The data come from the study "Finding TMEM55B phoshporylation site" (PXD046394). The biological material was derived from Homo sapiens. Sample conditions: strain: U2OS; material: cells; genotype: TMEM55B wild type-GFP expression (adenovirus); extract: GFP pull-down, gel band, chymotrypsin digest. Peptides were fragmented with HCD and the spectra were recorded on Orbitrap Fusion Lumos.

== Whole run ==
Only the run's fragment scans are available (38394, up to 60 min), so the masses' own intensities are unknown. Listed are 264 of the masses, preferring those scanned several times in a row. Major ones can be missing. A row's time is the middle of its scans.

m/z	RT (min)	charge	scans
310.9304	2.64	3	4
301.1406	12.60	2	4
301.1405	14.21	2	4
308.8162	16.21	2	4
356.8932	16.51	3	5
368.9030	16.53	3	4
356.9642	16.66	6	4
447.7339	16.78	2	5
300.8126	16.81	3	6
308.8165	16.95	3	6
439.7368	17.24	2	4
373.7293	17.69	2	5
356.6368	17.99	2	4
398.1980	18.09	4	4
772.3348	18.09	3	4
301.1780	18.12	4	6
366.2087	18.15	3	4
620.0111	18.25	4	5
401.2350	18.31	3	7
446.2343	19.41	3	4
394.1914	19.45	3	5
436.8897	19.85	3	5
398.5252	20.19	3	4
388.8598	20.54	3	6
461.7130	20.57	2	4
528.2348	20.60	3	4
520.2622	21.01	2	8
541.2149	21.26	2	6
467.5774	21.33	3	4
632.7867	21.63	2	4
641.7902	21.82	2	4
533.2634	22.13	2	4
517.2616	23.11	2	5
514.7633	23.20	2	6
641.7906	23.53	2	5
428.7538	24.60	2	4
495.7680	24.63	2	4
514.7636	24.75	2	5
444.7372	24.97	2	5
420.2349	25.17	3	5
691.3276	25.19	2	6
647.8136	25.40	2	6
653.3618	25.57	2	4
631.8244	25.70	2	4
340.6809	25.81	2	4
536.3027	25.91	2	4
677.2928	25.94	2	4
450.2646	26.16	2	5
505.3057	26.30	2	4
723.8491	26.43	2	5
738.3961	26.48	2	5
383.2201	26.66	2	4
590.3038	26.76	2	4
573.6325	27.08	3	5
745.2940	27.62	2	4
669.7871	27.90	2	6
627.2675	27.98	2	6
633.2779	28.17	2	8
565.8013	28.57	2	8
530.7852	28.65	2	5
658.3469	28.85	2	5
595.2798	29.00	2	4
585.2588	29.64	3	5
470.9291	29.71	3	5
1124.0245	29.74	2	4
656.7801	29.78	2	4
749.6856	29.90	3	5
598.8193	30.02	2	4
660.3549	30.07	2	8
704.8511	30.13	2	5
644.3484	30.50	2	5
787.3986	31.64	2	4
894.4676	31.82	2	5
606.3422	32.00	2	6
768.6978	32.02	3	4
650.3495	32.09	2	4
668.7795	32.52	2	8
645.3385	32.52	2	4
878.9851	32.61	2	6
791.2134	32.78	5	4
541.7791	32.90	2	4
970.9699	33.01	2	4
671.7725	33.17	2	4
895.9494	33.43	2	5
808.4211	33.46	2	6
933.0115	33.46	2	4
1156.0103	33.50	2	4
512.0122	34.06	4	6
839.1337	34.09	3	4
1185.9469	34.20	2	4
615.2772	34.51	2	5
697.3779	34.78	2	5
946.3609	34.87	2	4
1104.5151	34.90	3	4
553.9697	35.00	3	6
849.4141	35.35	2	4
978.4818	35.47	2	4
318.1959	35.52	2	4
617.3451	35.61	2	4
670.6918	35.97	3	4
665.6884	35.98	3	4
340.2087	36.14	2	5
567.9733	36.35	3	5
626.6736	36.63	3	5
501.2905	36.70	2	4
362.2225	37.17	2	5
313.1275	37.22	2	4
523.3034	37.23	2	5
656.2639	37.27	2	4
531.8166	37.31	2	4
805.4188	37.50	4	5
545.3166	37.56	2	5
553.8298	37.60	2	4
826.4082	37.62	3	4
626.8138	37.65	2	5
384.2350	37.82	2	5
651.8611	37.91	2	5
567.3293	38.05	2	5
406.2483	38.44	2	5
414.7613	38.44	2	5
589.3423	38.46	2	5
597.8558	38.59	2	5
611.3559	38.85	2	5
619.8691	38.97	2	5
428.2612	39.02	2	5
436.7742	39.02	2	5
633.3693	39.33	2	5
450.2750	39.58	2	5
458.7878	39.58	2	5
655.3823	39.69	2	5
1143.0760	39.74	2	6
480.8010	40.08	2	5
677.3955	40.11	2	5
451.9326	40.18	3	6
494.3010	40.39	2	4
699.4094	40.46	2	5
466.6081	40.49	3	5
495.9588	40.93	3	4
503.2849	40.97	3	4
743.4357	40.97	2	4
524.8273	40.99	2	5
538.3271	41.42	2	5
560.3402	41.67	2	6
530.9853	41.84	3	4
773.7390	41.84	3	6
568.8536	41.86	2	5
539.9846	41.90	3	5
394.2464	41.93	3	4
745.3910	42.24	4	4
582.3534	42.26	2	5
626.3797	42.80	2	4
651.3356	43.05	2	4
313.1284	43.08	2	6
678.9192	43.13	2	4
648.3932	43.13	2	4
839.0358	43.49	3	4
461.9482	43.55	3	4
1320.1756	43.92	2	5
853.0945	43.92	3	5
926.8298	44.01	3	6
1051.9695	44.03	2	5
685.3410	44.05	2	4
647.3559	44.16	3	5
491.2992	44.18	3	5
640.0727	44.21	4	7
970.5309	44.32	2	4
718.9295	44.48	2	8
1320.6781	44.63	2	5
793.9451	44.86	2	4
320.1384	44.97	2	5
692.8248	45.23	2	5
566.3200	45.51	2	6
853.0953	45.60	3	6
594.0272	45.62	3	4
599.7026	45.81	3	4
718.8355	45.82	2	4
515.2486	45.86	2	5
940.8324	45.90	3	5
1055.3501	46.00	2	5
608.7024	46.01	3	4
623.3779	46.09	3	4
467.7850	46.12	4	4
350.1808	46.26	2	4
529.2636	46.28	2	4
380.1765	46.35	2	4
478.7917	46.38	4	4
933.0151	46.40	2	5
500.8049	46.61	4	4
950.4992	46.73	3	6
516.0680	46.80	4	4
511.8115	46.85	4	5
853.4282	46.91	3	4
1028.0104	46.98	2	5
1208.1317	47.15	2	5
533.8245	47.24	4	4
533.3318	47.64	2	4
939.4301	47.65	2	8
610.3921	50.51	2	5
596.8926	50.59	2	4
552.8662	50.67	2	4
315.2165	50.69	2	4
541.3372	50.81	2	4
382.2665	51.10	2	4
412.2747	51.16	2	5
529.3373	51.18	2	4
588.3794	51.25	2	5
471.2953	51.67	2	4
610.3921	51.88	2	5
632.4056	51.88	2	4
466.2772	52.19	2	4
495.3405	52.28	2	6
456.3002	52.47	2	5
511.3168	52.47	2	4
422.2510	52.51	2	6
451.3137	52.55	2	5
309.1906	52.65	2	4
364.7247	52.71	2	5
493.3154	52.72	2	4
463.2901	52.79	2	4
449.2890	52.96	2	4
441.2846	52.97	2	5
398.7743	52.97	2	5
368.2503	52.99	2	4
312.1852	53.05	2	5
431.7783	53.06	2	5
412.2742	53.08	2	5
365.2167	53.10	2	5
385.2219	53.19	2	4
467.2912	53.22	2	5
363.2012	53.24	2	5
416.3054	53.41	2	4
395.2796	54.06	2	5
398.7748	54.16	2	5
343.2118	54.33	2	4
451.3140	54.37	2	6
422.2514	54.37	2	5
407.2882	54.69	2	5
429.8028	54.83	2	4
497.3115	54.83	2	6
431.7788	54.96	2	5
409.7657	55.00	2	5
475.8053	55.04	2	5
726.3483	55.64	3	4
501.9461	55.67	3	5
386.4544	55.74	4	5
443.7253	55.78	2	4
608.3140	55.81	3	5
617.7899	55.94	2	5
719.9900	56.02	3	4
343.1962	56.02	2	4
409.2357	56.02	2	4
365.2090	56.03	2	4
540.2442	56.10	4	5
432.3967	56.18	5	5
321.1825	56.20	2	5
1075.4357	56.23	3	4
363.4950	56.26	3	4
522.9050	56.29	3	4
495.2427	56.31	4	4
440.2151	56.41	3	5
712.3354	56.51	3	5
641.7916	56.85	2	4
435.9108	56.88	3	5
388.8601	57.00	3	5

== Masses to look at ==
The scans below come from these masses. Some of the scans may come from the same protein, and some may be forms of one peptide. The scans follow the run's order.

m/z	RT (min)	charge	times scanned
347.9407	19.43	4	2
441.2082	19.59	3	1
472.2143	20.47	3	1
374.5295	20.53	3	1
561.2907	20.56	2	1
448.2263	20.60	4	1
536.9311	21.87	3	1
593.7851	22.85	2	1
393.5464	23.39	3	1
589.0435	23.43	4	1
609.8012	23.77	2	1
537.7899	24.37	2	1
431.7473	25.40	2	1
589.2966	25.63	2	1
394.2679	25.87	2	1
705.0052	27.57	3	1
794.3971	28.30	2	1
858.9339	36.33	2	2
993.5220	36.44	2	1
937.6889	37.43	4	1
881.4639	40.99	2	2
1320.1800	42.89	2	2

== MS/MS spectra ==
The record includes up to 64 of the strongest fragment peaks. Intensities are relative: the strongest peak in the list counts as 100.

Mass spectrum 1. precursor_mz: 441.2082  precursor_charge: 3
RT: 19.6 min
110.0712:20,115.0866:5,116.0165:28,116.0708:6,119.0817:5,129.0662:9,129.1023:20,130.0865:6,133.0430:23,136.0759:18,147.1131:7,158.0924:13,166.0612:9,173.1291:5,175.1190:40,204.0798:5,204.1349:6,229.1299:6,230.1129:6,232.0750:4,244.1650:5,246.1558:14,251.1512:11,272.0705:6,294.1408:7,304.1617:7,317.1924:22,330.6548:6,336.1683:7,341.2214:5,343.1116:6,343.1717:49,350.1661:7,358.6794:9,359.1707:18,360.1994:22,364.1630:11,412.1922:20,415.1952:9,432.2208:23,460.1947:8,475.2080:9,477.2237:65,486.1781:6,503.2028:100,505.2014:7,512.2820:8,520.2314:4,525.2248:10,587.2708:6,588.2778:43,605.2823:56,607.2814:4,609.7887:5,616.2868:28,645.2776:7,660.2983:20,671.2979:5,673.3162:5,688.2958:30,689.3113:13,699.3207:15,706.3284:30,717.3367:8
Likeliest peptide: RADC[Carbamidomethyl]LTQC[Carbamidomethyl]AAR, confident
Protein: Prolyl 3-hydroxylase 3 (P3H3, Q8IVL6)
Marked peaks: 503.2028 b4+ | 477.2237 y4+ | 605.2823 y5+ | 343.1717 b3+ | 175.1190 y1+ | 706.3284 y6+ | 616.2868 b5+ | 133.0430 Imm-C(cam) | 317.1924 y3+ | 359.1707 b6++ | 699.3207 b6-H2O+ | 246.1558 y2+ | 158.0924 y1-NH3+ | 475.2080 a4+ | 460.1947 y4-NH3+ | 717.3367 b6+ | 350.1661 b6-H2O++ | 229.1299 y2-NH3+ | 486.1781 b4-NH3+ | 230.1129 int(TQ) | 204.0798 int(C[Carbamidomethyl]A-CO) | 232.0750 int(C[Carbamidomethyl]A)

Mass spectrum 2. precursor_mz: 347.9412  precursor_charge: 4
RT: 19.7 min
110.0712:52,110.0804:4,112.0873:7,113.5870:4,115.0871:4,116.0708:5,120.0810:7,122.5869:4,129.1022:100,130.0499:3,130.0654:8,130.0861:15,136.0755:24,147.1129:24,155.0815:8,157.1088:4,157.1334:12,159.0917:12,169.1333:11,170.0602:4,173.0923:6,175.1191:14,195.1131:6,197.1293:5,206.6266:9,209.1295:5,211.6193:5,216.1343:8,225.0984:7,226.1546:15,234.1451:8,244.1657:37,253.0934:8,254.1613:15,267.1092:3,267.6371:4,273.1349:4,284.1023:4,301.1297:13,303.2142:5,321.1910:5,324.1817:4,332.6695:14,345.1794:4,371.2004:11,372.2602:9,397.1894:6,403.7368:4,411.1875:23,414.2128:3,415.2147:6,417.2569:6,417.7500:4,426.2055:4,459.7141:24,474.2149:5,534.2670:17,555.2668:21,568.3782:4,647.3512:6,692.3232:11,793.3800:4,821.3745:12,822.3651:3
Likeliest peptide: RPWDHEPVKPK, confident
Protein: Prolyl 3-hydroxylase 3 (P3H3, Q8IVL6)
Marked peaks: 129.1022 y1-H2O+ | 110.0712 Imm-H | 244.1657 y2+ | 459.7141 b7++ | 147.1129 y1+ | 411.1875 b6++ | 555.2668 b4+ | 226.1546 y2-H2O+ | 130.0861 y1-NH3+ | 254.1613 b2+ | 159.0917 Imm-W | 821.3745 b6+ | 692.3232 b5+ | 372.2602 y3+ | 112.0873 Imm-R-NH3 | 211.6193 b3-H2O++ | 417.7500 y7++ | 568.3782 y5+ | 122.5869 y2++

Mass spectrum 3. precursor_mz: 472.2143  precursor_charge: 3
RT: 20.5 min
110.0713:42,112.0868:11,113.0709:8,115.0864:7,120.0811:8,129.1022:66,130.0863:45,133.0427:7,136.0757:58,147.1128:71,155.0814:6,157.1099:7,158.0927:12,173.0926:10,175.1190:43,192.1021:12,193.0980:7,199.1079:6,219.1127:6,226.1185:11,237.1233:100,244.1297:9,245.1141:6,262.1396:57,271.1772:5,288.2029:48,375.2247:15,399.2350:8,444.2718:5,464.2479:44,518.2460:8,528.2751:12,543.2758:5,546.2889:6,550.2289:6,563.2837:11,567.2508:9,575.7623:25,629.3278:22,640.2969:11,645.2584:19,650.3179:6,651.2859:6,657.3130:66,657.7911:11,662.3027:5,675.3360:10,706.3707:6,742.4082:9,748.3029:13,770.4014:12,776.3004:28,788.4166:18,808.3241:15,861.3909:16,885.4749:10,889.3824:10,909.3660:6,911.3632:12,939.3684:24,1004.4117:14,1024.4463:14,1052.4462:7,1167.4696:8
Likeliest peptide: TYDRDNSGMIDK, confident
Protein: Programmed cell death protein 6 (PDCD6, O75340)
Marked peaks: 237.1233 a2+ | 147.1128 y1+ | 129.1022 y1-H2O+ | 136.0757 Imm-Y | 262.1396 y2+ | 130.0863 y1-NH3+ | 575.7623 y10++ | 375.2247 y3+ | 112.0868 Imm-R-NH3 | 563.2837 y5+ | 567.2508 y10-NH3++ | 244.1297 y2-H2O+ | 518.2460 y9++ | 245.1141 y2-NH3+ | 550.2289 int(YDRD) | 909.3660 b8+ | 650.3179 y6+

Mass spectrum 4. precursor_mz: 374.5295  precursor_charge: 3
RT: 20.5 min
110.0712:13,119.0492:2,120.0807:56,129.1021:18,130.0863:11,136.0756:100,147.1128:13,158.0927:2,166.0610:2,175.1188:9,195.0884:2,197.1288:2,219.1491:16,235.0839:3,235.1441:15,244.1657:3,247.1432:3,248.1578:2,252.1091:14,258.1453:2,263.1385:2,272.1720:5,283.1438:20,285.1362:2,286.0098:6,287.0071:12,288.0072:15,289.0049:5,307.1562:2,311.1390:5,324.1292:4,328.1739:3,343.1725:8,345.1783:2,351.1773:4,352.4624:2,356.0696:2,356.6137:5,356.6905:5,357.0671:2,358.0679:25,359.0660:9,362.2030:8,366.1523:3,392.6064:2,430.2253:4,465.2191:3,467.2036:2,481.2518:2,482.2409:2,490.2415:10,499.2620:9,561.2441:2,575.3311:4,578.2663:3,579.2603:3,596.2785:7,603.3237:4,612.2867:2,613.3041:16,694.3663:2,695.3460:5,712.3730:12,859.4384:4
Likeliest peptide: VYFVNHNTK, confident
Protein: NEDD4-like E3 ubiquitin-protein ligase WWP1 (WWP1, Q9H0M0)
Marked peaks: 136.0756 Imm-Y | 120.0807 Imm-F | 283.1438 int(YF-CO) | 129.1021 y1-H2O+ | 613.3041 y5+ | 219.1491 int(FV-CO) | 235.1441 a2+ | 252.1091 int(NH) | 110.0712 Imm-H | 147.1128 y1+ | 712.3730 y6+ | 130.0863 y1-NH3+ | 499.2620 y4+ | 362.2030 y3+ | 596.2785 y5-NH3+ | 356.6905 y6++ | 695.3460 y6-NH3+ | 311.1390 int(YF) | 859.4384 y7+ | 430.2253 y7++ | 351.1773 int(VNH) | 366.1523 int(NHN) | 465.2191 int(VNHN) | 247.1432 int(FV) | 345.1783 y3-NH3+ | 481.2518 y4-H2O+ | 307.1562 y5++ | 248.1578 y2+ | 263.1385 b2+ | 694.3663 y6-H2O+

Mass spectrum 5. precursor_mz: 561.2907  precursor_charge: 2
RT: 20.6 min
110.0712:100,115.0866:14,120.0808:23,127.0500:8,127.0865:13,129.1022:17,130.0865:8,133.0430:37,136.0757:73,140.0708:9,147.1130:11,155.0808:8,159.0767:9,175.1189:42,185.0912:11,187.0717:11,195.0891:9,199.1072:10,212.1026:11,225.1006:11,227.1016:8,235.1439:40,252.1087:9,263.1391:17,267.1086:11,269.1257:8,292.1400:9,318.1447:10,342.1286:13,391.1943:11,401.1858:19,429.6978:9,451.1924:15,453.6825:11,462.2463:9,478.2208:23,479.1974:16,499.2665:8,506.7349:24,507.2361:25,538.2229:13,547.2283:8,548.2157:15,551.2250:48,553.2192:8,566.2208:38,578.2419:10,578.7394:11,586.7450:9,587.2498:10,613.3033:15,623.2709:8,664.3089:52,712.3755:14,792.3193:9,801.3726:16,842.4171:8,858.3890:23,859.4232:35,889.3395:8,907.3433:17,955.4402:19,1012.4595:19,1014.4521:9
Same neutral mass as scan 4, at another charge and at about the same time. Recurring here: scan 4's b2+, y1+, y4+, y5+ and y6+.
Likeliest peptide: VYFVNHNTK, confident
Protein: NEDD4-like E3 ubiquitin-protein ligase WWP1 (WWP1, Q9H0M0)
Marked peaks: 110.0712 Imm-H | 136.0757 Imm-Y | 235.1439 a2+ | 120.0808 Imm-F | 263.1391 b2+ | 129.1022 y1-H2O+ | 613.3033 y5+ | 712.3755 y6+ | 147.1130 y1+ | 842.4171 y7-NH3+ | 499.2665 y4+ | 130.0865 y1-NH3+

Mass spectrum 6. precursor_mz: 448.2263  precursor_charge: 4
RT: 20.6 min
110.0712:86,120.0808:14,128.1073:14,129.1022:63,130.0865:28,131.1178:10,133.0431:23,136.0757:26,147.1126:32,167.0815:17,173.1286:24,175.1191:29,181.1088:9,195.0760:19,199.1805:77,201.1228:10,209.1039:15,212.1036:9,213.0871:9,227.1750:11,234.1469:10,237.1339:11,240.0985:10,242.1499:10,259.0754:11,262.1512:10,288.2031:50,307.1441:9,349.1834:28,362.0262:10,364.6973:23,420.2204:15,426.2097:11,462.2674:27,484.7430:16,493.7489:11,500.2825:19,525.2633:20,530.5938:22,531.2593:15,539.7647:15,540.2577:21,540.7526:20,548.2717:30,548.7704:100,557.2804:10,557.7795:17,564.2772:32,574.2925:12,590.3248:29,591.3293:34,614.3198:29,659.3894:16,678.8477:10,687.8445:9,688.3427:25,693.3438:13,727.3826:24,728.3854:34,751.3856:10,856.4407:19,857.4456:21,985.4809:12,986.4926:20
Likeliest peptide: KSPLGGGGGSGASSQAAC[Carbamidomethyl]LK, possible
Protein: Male-specific lethal 1 homolog (MSL1, Q68DK7), if the peptide is right
Marked peaks: 129.1022 y1-H2O+ | 147.1126 y1+ | 130.0865 y1-NH3+ | 133.0431 Imm-C(cam) | 540.2577 y11++ | 531.2593 y11-H2O++ | 420.2204 y3+ | 242.1499 b5++ | 262.1512 b6-NH3++
Probable co-eluting peptide: LLQEQHQLSSR (3+, m/z 446.91): 175.1191 y1+ | 227.1750 b2+ | 349.1834 y3+ | 462.2674 y4+ | 590.3248 y5+ | 727.3826 y6+

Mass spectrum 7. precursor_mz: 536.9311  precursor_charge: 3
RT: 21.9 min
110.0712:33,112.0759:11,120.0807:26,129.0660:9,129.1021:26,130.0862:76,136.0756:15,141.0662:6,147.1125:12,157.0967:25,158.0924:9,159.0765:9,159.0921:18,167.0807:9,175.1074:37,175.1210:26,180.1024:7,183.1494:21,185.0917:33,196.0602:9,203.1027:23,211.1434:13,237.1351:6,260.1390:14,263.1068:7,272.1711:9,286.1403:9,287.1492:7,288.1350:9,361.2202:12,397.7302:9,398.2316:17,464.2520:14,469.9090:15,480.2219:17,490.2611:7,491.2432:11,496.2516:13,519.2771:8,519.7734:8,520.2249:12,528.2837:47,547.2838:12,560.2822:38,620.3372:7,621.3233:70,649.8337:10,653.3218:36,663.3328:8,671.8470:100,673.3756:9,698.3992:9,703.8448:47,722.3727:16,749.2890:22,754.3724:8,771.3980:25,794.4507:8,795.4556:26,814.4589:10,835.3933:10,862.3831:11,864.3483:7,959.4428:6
Likeliest peptide: TTTWQRPTM[Oxidation]ESVR, confident
Protein: NEDD4-like E3 ubiquitin-protein ligase WWP1 (WWP1, Q9H0M0)
Marked peaks: 671.8470 y11-CH4SO++ | 621.3233 y10-CH4SO++ | 528.2837 y9-CH4SO++ | 703.8448 y11++ | 560.2822 y9++ | 175.1074 a2+ | 653.3218 y10++ | 185.0917 b2-H2O+ | 175.1210 y1+ | 771.3980 y7-CH4SO+ | 203.1027 b2+ | 159.0921 Imm-W | 722.3727 y12-CH4SO++ | 464.2520 y8-CH4SO++ | 496.2516 y8++ | 361.2202 y3+ | 835.3933 y7+ | 286.1403 b3-H2O+ | 158.0924 y1-NH3+ | 754.3724 y12++ | 490.2611 y4+

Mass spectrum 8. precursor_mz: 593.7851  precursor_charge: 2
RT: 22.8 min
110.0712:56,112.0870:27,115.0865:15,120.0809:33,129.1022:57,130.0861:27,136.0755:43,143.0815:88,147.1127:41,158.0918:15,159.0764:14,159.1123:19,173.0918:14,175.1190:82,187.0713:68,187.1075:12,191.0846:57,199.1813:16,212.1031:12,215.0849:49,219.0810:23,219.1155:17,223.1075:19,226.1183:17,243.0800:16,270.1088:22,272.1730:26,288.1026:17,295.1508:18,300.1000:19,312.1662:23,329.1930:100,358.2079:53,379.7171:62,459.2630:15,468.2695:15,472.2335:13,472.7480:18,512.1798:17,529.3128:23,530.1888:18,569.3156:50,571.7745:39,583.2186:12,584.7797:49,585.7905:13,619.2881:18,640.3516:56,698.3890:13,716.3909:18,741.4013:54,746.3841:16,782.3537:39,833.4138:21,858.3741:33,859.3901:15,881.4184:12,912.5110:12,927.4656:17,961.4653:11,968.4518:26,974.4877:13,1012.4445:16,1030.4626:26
Likeliest peptide: C[Pyro-carbamidomethyl]VGETATRPGR, likely
Protein: Prolyl 3-hydroxylase 3 (P3H3, Q8IVL6), if the peptide is right
Marked peaks: 329.1930 y3+ | 175.1190 y1+ | 379.7171 y7++ | 640.3516 y6-NH3+ | 741.4013 y7-NH3+ | 569.3156 y5-NH3+ | 215.0849 a2+ | 584.7797 prec-H2O++ | 858.3741 b8+ | 112.0870 Imm-R-NH3 | 312.1662 y3-NH3+ | 300.1000 b3+ | 530.1888 b5+ | 472.7480 y9++ | 512.1798 b5-H2O+ | 927.4656 y9-NH3+ | 1012.4445 b10+ | 243.0800 b2+ | 468.2695 y4-NH3+ | 158.0918 y1-NH3+ | 583.2186 b6-H2O+

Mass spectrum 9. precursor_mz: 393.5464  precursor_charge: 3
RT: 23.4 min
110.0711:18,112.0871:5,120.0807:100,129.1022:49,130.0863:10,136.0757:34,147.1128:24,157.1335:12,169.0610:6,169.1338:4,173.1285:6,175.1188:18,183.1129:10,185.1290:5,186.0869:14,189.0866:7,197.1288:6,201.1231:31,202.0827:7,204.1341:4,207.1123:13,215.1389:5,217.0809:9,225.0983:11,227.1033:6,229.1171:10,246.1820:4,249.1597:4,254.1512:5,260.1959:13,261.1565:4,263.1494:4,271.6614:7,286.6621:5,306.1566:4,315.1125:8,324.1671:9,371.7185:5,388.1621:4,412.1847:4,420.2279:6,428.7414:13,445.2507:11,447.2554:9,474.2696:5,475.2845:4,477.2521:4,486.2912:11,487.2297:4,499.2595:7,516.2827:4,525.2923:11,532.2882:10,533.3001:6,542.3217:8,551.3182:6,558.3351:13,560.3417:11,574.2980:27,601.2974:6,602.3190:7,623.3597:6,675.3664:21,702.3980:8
Likeliest peptide: FSEIKPGC[Carbamidomethyl]LK, confident
Protein: NEDD4-binding protein 2 (N4BP2, Q86UW6)
Marked peaks: 120.0807 Imm-F | 129.1022 y1-H2O+ | 574.2980 y5+ | 147.1128 y1+ | 260.1959 y2+ | 207.1123 a2+ | 130.0863 y1-NH3+ | 315.1125 int(PGC[Carbamidomethyl]) | 702.3980 y6+ | 420.2279 y3+ | 516.2827 y9++ | 477.2521 y4+

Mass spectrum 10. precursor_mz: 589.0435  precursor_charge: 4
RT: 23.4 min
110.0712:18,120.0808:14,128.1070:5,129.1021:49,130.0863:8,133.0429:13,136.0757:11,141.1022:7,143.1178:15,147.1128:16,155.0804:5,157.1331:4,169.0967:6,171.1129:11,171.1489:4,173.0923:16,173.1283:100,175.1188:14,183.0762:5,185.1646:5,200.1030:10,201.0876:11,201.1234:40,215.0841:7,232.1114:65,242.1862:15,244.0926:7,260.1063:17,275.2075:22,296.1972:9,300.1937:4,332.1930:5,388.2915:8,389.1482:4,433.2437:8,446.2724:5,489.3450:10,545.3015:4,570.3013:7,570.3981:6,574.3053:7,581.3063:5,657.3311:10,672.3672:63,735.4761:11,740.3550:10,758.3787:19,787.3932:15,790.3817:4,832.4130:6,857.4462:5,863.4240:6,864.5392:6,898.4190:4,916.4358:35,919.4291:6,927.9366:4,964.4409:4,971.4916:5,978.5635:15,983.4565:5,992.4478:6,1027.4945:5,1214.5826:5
Likeliest peptide: TVVAQEFVHQNENVTSHTGQK, confident
Protein: NEDD4-binding protein 2 (N4BP2, Q86UW6)
Marked peaks: 173.1283 a2+ | 129.1021 y1-H2O+ | 201.1234 b2+ | 758.3787 y7+ | 110.0712 Imm-H | 147.1128 y1+ | 120.0808 Imm-F | 740.3550 y13++ | 657.3311 y6+ | 433.2437 y4+ | 130.0863 y1-NH3+ | 570.3013 y5+ | 919.4291 y16-NH3++ | 863.4240 y15++ | 983.4565 y17-NH3++ | 971.4916 y9+ | 332.1930 y3+ | 1027.4945 y18++ | 857.4462 y8+ | 1214.5826 y11+ | 927.9366 y16++ | 300.1937 b3+
Probable co-eluting peptide: C[Carbamidomethyl]VEDPETGLR (2+, m/z 588.27): 175.1188 y1+ | 260.1063 b2+ | 389.1482 b3+ | 446.2724 y4+ | 672.3672 y6+ | 787.3932 y7+ | 916.4358 y8+

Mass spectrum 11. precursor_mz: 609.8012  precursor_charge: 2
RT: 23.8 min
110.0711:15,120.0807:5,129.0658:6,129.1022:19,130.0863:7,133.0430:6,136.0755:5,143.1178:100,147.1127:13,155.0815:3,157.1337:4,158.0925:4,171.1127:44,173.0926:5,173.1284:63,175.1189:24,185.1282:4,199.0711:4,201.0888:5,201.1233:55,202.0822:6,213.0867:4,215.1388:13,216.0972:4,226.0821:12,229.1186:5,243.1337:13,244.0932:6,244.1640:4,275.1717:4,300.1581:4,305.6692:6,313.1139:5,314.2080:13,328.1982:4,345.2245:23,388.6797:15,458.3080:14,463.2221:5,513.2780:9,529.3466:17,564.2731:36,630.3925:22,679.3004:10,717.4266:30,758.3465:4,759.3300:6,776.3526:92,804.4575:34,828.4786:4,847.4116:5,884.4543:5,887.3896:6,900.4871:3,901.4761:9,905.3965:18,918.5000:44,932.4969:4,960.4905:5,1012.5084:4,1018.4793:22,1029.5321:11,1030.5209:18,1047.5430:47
Likeliest peptide: SILEPDTSNSR, confident
Protein: NEDD4-like E3 ubiquitin-protein ligase WWP1 (WWP1, Q9H0M0)
Marked peaks: 776.3526 y7+ | 173.1284 a2+ | 201.1233 b2+ | 564.2731 y5+ | 175.1189 y1+ | 1018.4793 y9+ | 905.3965 y8+ | 388.6797 y7++ | 314.2080 b3+ | 679.3004 y6+ | 887.3896 y8-H2O+ | 759.3300 y7-NH3+ | 463.2221 y4+ | 158.0925 y1-NH3+ | 758.3465 y7-H2O+

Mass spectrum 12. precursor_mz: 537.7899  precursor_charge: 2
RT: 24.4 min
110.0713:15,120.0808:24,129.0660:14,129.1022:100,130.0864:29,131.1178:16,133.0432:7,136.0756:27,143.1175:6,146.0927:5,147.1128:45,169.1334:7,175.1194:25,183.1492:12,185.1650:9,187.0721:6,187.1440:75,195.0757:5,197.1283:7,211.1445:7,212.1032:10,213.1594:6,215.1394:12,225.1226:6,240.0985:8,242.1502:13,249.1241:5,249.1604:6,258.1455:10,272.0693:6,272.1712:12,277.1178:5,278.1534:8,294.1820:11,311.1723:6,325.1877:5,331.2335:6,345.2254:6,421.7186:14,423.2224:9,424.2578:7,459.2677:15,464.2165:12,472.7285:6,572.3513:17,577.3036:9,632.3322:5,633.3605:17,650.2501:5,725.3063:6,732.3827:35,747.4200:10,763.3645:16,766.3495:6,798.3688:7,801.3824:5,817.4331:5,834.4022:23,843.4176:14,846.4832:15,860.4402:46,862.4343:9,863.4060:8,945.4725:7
Likeliest peptide: TLQC[Carbamidomethyl]LNAVR, confident
Protein: Nucleoporin NUP188 (NUP188, Q5SRE5)
Marked peaks: 187.1440 a2+ | 860.4402 y7+ | 732.3827 y6+ | 175.1194 y1+ | 572.3513 y5+ | 459.2677 y4+ | 843.4176 y7-NH3+ | 215.1394 b2+ | 197.1283 b2-H2O+ | 133.0432 Imm-C(cam) | 345.2254 y3+ | 325.1877 b3-H2O+

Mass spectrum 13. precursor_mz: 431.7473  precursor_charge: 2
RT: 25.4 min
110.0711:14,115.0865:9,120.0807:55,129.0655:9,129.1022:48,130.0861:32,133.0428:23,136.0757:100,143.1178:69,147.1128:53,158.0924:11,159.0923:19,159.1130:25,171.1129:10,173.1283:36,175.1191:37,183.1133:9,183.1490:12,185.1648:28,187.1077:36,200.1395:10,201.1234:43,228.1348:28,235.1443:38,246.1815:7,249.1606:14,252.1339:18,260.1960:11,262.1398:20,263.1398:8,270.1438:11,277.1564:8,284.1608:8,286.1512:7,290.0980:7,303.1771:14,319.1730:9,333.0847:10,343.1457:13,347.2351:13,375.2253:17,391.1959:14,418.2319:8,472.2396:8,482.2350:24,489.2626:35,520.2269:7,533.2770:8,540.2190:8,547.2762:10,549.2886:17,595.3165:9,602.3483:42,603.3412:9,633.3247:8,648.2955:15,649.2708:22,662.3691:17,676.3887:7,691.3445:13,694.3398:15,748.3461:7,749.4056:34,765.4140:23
Likeliest peptide: ISISDSIK, confident
Protein: NEDD4-binding protein 2 (N4BP2, Q86UW6)
Marked peaks: 147.1128 y1+ | 129.1022 y1-H2O+ | 201.1234 b2+ | 173.1283 a2+ | 749.4056 y7+ | 130.0861 y1-NH3+ | 549.2886 y5+ | 662.3691 y6+ | 260.1960 y2+ | 183.1133 b2-H2O+ | 290.0980 int(SDS)

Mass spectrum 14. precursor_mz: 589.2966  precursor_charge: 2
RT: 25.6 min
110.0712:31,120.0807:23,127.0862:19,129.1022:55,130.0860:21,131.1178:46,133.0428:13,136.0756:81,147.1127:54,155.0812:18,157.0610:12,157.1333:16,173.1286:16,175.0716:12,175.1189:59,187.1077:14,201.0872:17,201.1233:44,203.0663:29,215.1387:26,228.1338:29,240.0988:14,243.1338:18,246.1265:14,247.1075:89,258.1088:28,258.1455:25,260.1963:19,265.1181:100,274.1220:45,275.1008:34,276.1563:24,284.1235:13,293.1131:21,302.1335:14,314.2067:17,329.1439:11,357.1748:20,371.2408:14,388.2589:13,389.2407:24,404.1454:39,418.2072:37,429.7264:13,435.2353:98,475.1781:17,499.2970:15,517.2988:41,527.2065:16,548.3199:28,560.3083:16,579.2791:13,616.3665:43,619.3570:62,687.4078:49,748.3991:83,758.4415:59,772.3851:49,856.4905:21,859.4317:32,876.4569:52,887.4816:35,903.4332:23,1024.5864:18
Likeliest peptide: SDVQEAIPYR, confident
Protein: NEDD4-binding protein 2 (N4BP2, Q86UW6)
Marked peaks: 435.2353 y3+ | 748.3991 y6+ | 136.0756 Imm-Y | 619.3570 y5+ | 175.1189 y1+ | 876.4569 y7+ | 418.2072 y3-NH3+ | 859.4317 y7-NH3+ | 203.0663 b2+ | 548.3199 y4+ | 357.1748 int(VQE) | 302.1335 b3+ | 429.7264 y7-H2O++ | 284.1235 b3-H2O+ | 175.0716 a2+ | 329.1439 int(QEA)

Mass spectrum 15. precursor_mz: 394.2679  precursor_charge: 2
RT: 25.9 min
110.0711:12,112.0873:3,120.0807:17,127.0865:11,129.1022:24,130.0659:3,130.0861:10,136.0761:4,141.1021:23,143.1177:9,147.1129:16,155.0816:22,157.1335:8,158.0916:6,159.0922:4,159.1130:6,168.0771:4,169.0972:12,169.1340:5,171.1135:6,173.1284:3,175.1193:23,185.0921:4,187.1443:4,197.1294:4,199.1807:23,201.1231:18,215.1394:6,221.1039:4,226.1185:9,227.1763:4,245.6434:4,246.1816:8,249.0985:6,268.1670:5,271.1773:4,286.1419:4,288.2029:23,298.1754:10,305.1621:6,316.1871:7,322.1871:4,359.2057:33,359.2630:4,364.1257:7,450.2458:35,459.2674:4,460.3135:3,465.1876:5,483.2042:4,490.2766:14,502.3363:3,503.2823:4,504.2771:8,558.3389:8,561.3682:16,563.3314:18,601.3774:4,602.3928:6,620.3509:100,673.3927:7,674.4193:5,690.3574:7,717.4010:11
Likeliest peptide: LITTLVK, probable
Protein: Nucleoporin NUP188 (NUP188, Q5SRE5) (or a close relative)
Marked peaks: 129.1022 y1-H2O+ | 199.1807 a2+ | 147.1129 y1+ | 561.3682 y5+ | 130.0861 y1-NH3+ | 246.1816 y2+ | 227.1763 b2+ | 359.2630 y3+ | 460.3135 y4+
Probable co-eluting peptide: APGLGAFR (2+, m/z 394.72): 169.0972 b2+ | 175.1193 y1+ | 226.1185 b3+ | 322.1871 y2+ | 450.2458 y4+ | 563.3314 y5+ | 620.3509 y6+ | 717.4010 y7+

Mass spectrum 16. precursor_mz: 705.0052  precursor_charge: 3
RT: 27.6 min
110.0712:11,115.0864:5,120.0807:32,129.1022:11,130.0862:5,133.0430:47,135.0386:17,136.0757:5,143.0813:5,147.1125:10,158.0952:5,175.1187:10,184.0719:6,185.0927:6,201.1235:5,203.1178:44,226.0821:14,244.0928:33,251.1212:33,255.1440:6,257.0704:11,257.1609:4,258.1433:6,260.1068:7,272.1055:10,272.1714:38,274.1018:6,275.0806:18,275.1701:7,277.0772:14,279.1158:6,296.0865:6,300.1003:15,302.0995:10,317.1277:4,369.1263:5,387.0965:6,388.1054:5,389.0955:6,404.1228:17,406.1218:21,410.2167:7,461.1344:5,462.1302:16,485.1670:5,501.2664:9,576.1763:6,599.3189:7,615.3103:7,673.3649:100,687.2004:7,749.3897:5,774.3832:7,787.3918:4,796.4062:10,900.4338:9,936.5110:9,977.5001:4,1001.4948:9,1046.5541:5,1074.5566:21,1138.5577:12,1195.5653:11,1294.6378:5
Likeliest peptide: FMQDPSLVGHTGLDNPEQK, confident
Protein: NEDD4-binding protein 2 (N4BP2, Q86UW6)
Marked peaks: 251.1212 a2+ | 120.0807 Imm-F | 1138.5577 y10+ | 129.1022 y1-H2O+ | 1195.5653 y11+ | 110.0712 Imm-H | 796.4062 y15++ | 147.1125 y1+ | 1001.4948 y9+ | 900.4338 y8+ | 501.2664 y4+ | 615.3103 y5+ | 275.1701 y2+ | 258.1433 y2-NH3+ | 279.1158 b2+ | 130.0862 y1-NH3+ | 1294.6378 y12+ | 257.1609 y2-H2O+ | 787.3918 y15-H2O++

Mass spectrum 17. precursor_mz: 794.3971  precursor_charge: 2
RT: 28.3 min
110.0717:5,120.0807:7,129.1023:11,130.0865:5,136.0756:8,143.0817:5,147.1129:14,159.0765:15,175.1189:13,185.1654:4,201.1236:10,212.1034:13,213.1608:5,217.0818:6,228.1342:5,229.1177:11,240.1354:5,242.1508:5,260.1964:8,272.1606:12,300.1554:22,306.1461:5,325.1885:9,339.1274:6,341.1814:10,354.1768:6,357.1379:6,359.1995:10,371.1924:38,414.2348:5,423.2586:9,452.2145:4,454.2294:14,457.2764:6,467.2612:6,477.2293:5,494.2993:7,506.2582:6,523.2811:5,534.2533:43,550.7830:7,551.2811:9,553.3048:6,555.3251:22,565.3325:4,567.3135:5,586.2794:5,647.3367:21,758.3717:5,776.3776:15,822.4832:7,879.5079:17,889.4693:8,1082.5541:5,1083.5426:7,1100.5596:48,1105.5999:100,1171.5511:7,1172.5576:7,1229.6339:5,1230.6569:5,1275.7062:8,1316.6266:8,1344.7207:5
Likeliest peptide: TGLSEPNLEIGTNDK, confident
Protein: NEDD4-binding protein 2 (N4BP2, Q86UW6)
Marked peaks: 1100.5596 y10+ | 534.2533 y5+ | 300.1554 int(EIG) | 647.3367 y6+ | 159.0765 b2+ | 776.3776 y7+ | 454.2294 int(EPNL) | 147.1129 y1+ | 272.1606 b3+ | 129.1023 y1-H2O+ | 341.1814 b4-H2O+ | 551.2811 y10++ isotope | 325.1885 int(PNL) | 1316.6266 y12+ | 889.4693 y8+ | 550.7830 y10++ | 477.2293 y4+ | 758.3717 y7-H2O+ | 567.3135 int(PNLEI) | 1082.5541 y10-H2O+ | 130.0865 y1-NH3+

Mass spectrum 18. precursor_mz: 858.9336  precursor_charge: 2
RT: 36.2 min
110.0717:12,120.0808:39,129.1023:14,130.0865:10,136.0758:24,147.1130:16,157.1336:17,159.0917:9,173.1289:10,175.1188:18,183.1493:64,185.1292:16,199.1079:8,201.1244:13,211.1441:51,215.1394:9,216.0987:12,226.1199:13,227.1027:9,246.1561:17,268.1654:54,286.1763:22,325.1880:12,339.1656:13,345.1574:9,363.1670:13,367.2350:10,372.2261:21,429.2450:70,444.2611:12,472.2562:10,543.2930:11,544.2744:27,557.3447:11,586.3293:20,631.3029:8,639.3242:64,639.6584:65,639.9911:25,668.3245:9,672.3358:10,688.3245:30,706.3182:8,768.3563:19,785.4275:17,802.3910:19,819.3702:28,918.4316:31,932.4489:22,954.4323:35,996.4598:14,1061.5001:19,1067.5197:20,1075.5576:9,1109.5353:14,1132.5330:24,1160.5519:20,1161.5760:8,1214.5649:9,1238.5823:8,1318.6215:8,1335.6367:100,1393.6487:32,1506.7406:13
Likeliest peptide: LPLGGFAELMGSN[Deamidated]GPQK, confident
Protein: NEDD4-like E3 ubiquitin-protein ligase WWP1 (WWP1, Q9H0M0)
Marked peaks: 429.2450 y4+ | 183.1493 a2+ | 268.1654 int(PLG) | 211.1441 b2+ | 120.0808 Imm-F | 1393.6487 y14+ | 688.3245 y7+ | 819.3702 y8+ | 544.2744 y5+ | 1132.5330 y11+ | 932.4489 y9+ | 372.2261 y3+ | 1061.5001 y10+ | 802.3910 y16++ | 785.4275 b8+ | 147.1130 y1+ | 129.1023 y1-H2O+ | 1506.7406 y15+ | 325.1880 int(PLGG) | 543.2930 int(PLGGFA) | 472.2562 int(PLGGF) | 130.0865 y1-NH3+ | 631.3029 y6+ | 1318.6215 y13-H2O+

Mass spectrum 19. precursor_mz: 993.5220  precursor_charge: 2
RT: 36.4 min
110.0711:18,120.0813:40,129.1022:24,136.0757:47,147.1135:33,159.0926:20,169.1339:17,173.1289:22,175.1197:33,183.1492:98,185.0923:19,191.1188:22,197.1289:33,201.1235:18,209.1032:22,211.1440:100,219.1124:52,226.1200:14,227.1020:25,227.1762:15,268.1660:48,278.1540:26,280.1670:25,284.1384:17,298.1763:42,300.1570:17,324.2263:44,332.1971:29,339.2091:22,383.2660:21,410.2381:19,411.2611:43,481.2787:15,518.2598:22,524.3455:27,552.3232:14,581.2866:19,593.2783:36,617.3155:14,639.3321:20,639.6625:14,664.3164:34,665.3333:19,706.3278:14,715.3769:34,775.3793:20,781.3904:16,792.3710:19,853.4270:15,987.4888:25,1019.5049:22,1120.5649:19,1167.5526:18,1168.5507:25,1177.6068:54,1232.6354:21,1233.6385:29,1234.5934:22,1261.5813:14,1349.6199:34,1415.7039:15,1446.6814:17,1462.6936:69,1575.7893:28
Likeliest peptide: ISPIIIDNTNLQAWEMK, confident
Protein: NEDD4-binding protein 2 (N4BP2, Q86UW6)
Marked peaks: 1462.6936 y12+ | 411.2611 b4+ | 298.1763 b3+ | 593.2783 y4+ | 664.3164 y5+ | 1349.6199 y11+ | 147.1135 y1+ | 1575.7893 y13+ | 524.3455 b5+ | 278.1540 y2+ | 280.1670 b3-H2O+ | 129.1022 y1-H2O+ | 1234.5934 y10+ | 1019.5049 y8+ | 173.1289 a2+ | 383.2660 a4+ | 159.0926 Imm-W | 792.3710 y6+ | 201.1235 b2+

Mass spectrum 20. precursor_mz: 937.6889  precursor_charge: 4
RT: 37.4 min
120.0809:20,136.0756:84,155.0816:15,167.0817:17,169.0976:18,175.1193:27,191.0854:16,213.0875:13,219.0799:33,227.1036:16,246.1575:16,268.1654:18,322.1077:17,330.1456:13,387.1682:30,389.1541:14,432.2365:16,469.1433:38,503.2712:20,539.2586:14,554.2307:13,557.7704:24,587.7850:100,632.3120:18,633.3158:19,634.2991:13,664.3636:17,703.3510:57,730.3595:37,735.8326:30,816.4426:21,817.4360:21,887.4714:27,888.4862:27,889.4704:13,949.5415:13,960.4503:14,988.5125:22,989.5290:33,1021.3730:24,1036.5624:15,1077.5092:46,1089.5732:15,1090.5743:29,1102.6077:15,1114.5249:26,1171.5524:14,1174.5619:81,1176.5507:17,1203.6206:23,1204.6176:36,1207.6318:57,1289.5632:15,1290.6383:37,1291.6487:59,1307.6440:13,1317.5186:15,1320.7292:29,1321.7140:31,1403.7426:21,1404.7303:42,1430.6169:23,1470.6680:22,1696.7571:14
Likeliest peptide: LDC[Carbamidomethyl]GASC[Carbamidomethyl]AADPGAALPAVLLGAPEPDSGPGPTQGSWER, probable
Protein: Prolyl 3-hydroxylase 3 (P3H3, Q8IVL6)
Marked peaks: 735.8326 y14++ | 175.1193 y1+ | 1114.5249 y10+ | 557.7704 y10++ | 1021.3730 b10+ | 1430.6169 b15+ | 1470.6680 y14+ | 1317.5186 b14+ | 1171.5524 y11+ | 389.1541 b3+ | 1696.7571 y16+ | 960.4503 y8+ | 634.2991 y5+

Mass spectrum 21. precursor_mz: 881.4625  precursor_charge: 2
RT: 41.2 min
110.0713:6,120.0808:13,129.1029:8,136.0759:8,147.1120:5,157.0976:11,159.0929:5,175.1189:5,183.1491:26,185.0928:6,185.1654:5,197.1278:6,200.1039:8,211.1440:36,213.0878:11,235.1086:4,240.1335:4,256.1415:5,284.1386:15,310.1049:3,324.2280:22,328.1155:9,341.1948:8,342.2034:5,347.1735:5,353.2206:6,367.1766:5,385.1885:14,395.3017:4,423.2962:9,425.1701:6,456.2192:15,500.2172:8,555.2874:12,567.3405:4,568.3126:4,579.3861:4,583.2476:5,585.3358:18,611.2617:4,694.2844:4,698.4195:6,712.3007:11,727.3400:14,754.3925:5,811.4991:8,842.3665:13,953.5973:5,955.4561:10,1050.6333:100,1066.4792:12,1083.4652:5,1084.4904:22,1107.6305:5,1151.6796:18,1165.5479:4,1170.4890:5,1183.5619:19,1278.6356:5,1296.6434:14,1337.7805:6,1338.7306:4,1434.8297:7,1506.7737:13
Likeliest peptide: DPDPWTPAALIPEALR, confident
Protein: Prolyl 3-hydroxylase 3 (P3H3, Q8IVL6)
Marked peaks: 1050.6333 y10+ | 324.2280 int(LIP) | 585.3358 y5+ | 1151.6796 y11+ | 385.1885 int(PWT) | 213.0878 b2+ | 712.3007 b6+ | 328.1155 b3+ | 500.2172 int(DPWT) | 811.4991 y7+ | 1434.8297 y13+ | 1337.7805 y12+ | 698.4195 y6+ | 425.1701 b4+ | 185.0928 a2+ | 353.2206 int(PAAL) | 175.1189 y1+ | 367.1766 int(PWT-H2O) | 159.0929 Imm-W | 240.1335 int(PAA) | 568.3126 y5-NH3+ | 567.3405 y11-H2O++ | 694.2844 b6-H2O+ | 310.1049 b3-H2O+

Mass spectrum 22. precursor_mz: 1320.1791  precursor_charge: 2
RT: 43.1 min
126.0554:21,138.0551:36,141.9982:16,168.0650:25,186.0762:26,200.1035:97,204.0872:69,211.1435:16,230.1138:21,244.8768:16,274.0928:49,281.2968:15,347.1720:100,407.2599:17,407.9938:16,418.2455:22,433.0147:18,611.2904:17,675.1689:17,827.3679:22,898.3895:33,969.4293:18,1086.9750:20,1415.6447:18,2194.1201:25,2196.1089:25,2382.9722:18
Likeliest peptide: unknown

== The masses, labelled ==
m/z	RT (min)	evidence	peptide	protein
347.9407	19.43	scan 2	RPWDHEPVKPK	P3H3
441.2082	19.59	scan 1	RADC[Carbamidomethyl]LTQC[Carbamidomethyl]AAR	P3H3
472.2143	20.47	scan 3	TYDRDNSGMIDK	PDCD6
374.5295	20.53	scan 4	VYFVNHNTK	WWP1
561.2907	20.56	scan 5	VYFVNHNTK	WWP1
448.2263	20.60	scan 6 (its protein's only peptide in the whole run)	KSPLGGGGGSGASSQAAC[Carbamidomethyl]LK (uncertain)	MSL1, if the peptide is right (rests on one peptide)
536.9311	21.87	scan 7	TTTWQRPTM[Oxidation]ESVR	WWP1
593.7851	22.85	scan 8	C[Pyro-carbamidomethyl]VGETATRPGR (uncertain)	P3H3, if the peptide is right
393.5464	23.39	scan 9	FSEIKPGC[Carbamidomethyl]LK	N4BP2
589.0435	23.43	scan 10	TVVAQEFVHQNENVTSHTGQK	N4BP2
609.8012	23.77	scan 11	SILEPDTSNSR	WWP1
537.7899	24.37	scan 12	TLQC[Carbamidomethyl]LNAVR	NUP188
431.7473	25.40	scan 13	ISISDSIK	N4BP2
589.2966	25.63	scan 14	SDVQEAIPYR	N4BP2
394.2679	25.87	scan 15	LITTLVK	NUP188 (or a close relative)
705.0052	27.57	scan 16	FMQDPSLVGHTGLDNPEQK	N4BP2
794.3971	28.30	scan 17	TGLSEPNLEIGTNDK	N4BP2
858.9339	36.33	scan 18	LPLGGFAELMGSN[Deamidated]GPQK	WWP1
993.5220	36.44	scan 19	ISPIIIDNTNLQAWEMK	N4BP2
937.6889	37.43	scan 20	LDC[Carbamidomethyl]GASC[Carbamidomethyl]AADPGAALPAVLLGAPEPDSGPGPTQGSWER	P3H3
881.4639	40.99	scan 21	DPDPWTPAALIPEALR	P3H3
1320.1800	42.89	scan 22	unlabelled	-

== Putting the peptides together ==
- Scans 1, 2, 20 and 21: 4 peptides of Prolyl 3-hydroxylase 3 (P3H3, Q8IVL6). These scans cover residues 75-112, 121-131, 403-418 and 428-438 of its 736 residues. Scan 8 may belong here too.
- Scans 4, 5, 7, 11 and 18: 4 peptides of NEDD4-like E3 ubiquitin-protein ligase WWP1 (WWP1, Q9H0M0). These scans cover residues 309-319, 406-418, 472-480 and 856-872 of its 922 residues.
- Scans 9, 10, 13, 14, 16, 17 and 19: 7 peptides of NEDD4-binding protein 2 (N4BP2, Q86UW6). These scans cover residues 508-524, 903-917, 1033-1040, 1060-1069, 1441-1459, 1570-1590 and 1757-1766 of its 1770 residues.
- Scans 12 and 15: 2 peptides of Nucleoporin NUP188 (NUP188, Q5SRE5). These scans cover residues 686-692 and 1430-1438 of its 1749 residues. 1 of the peptides could also come from a close relative.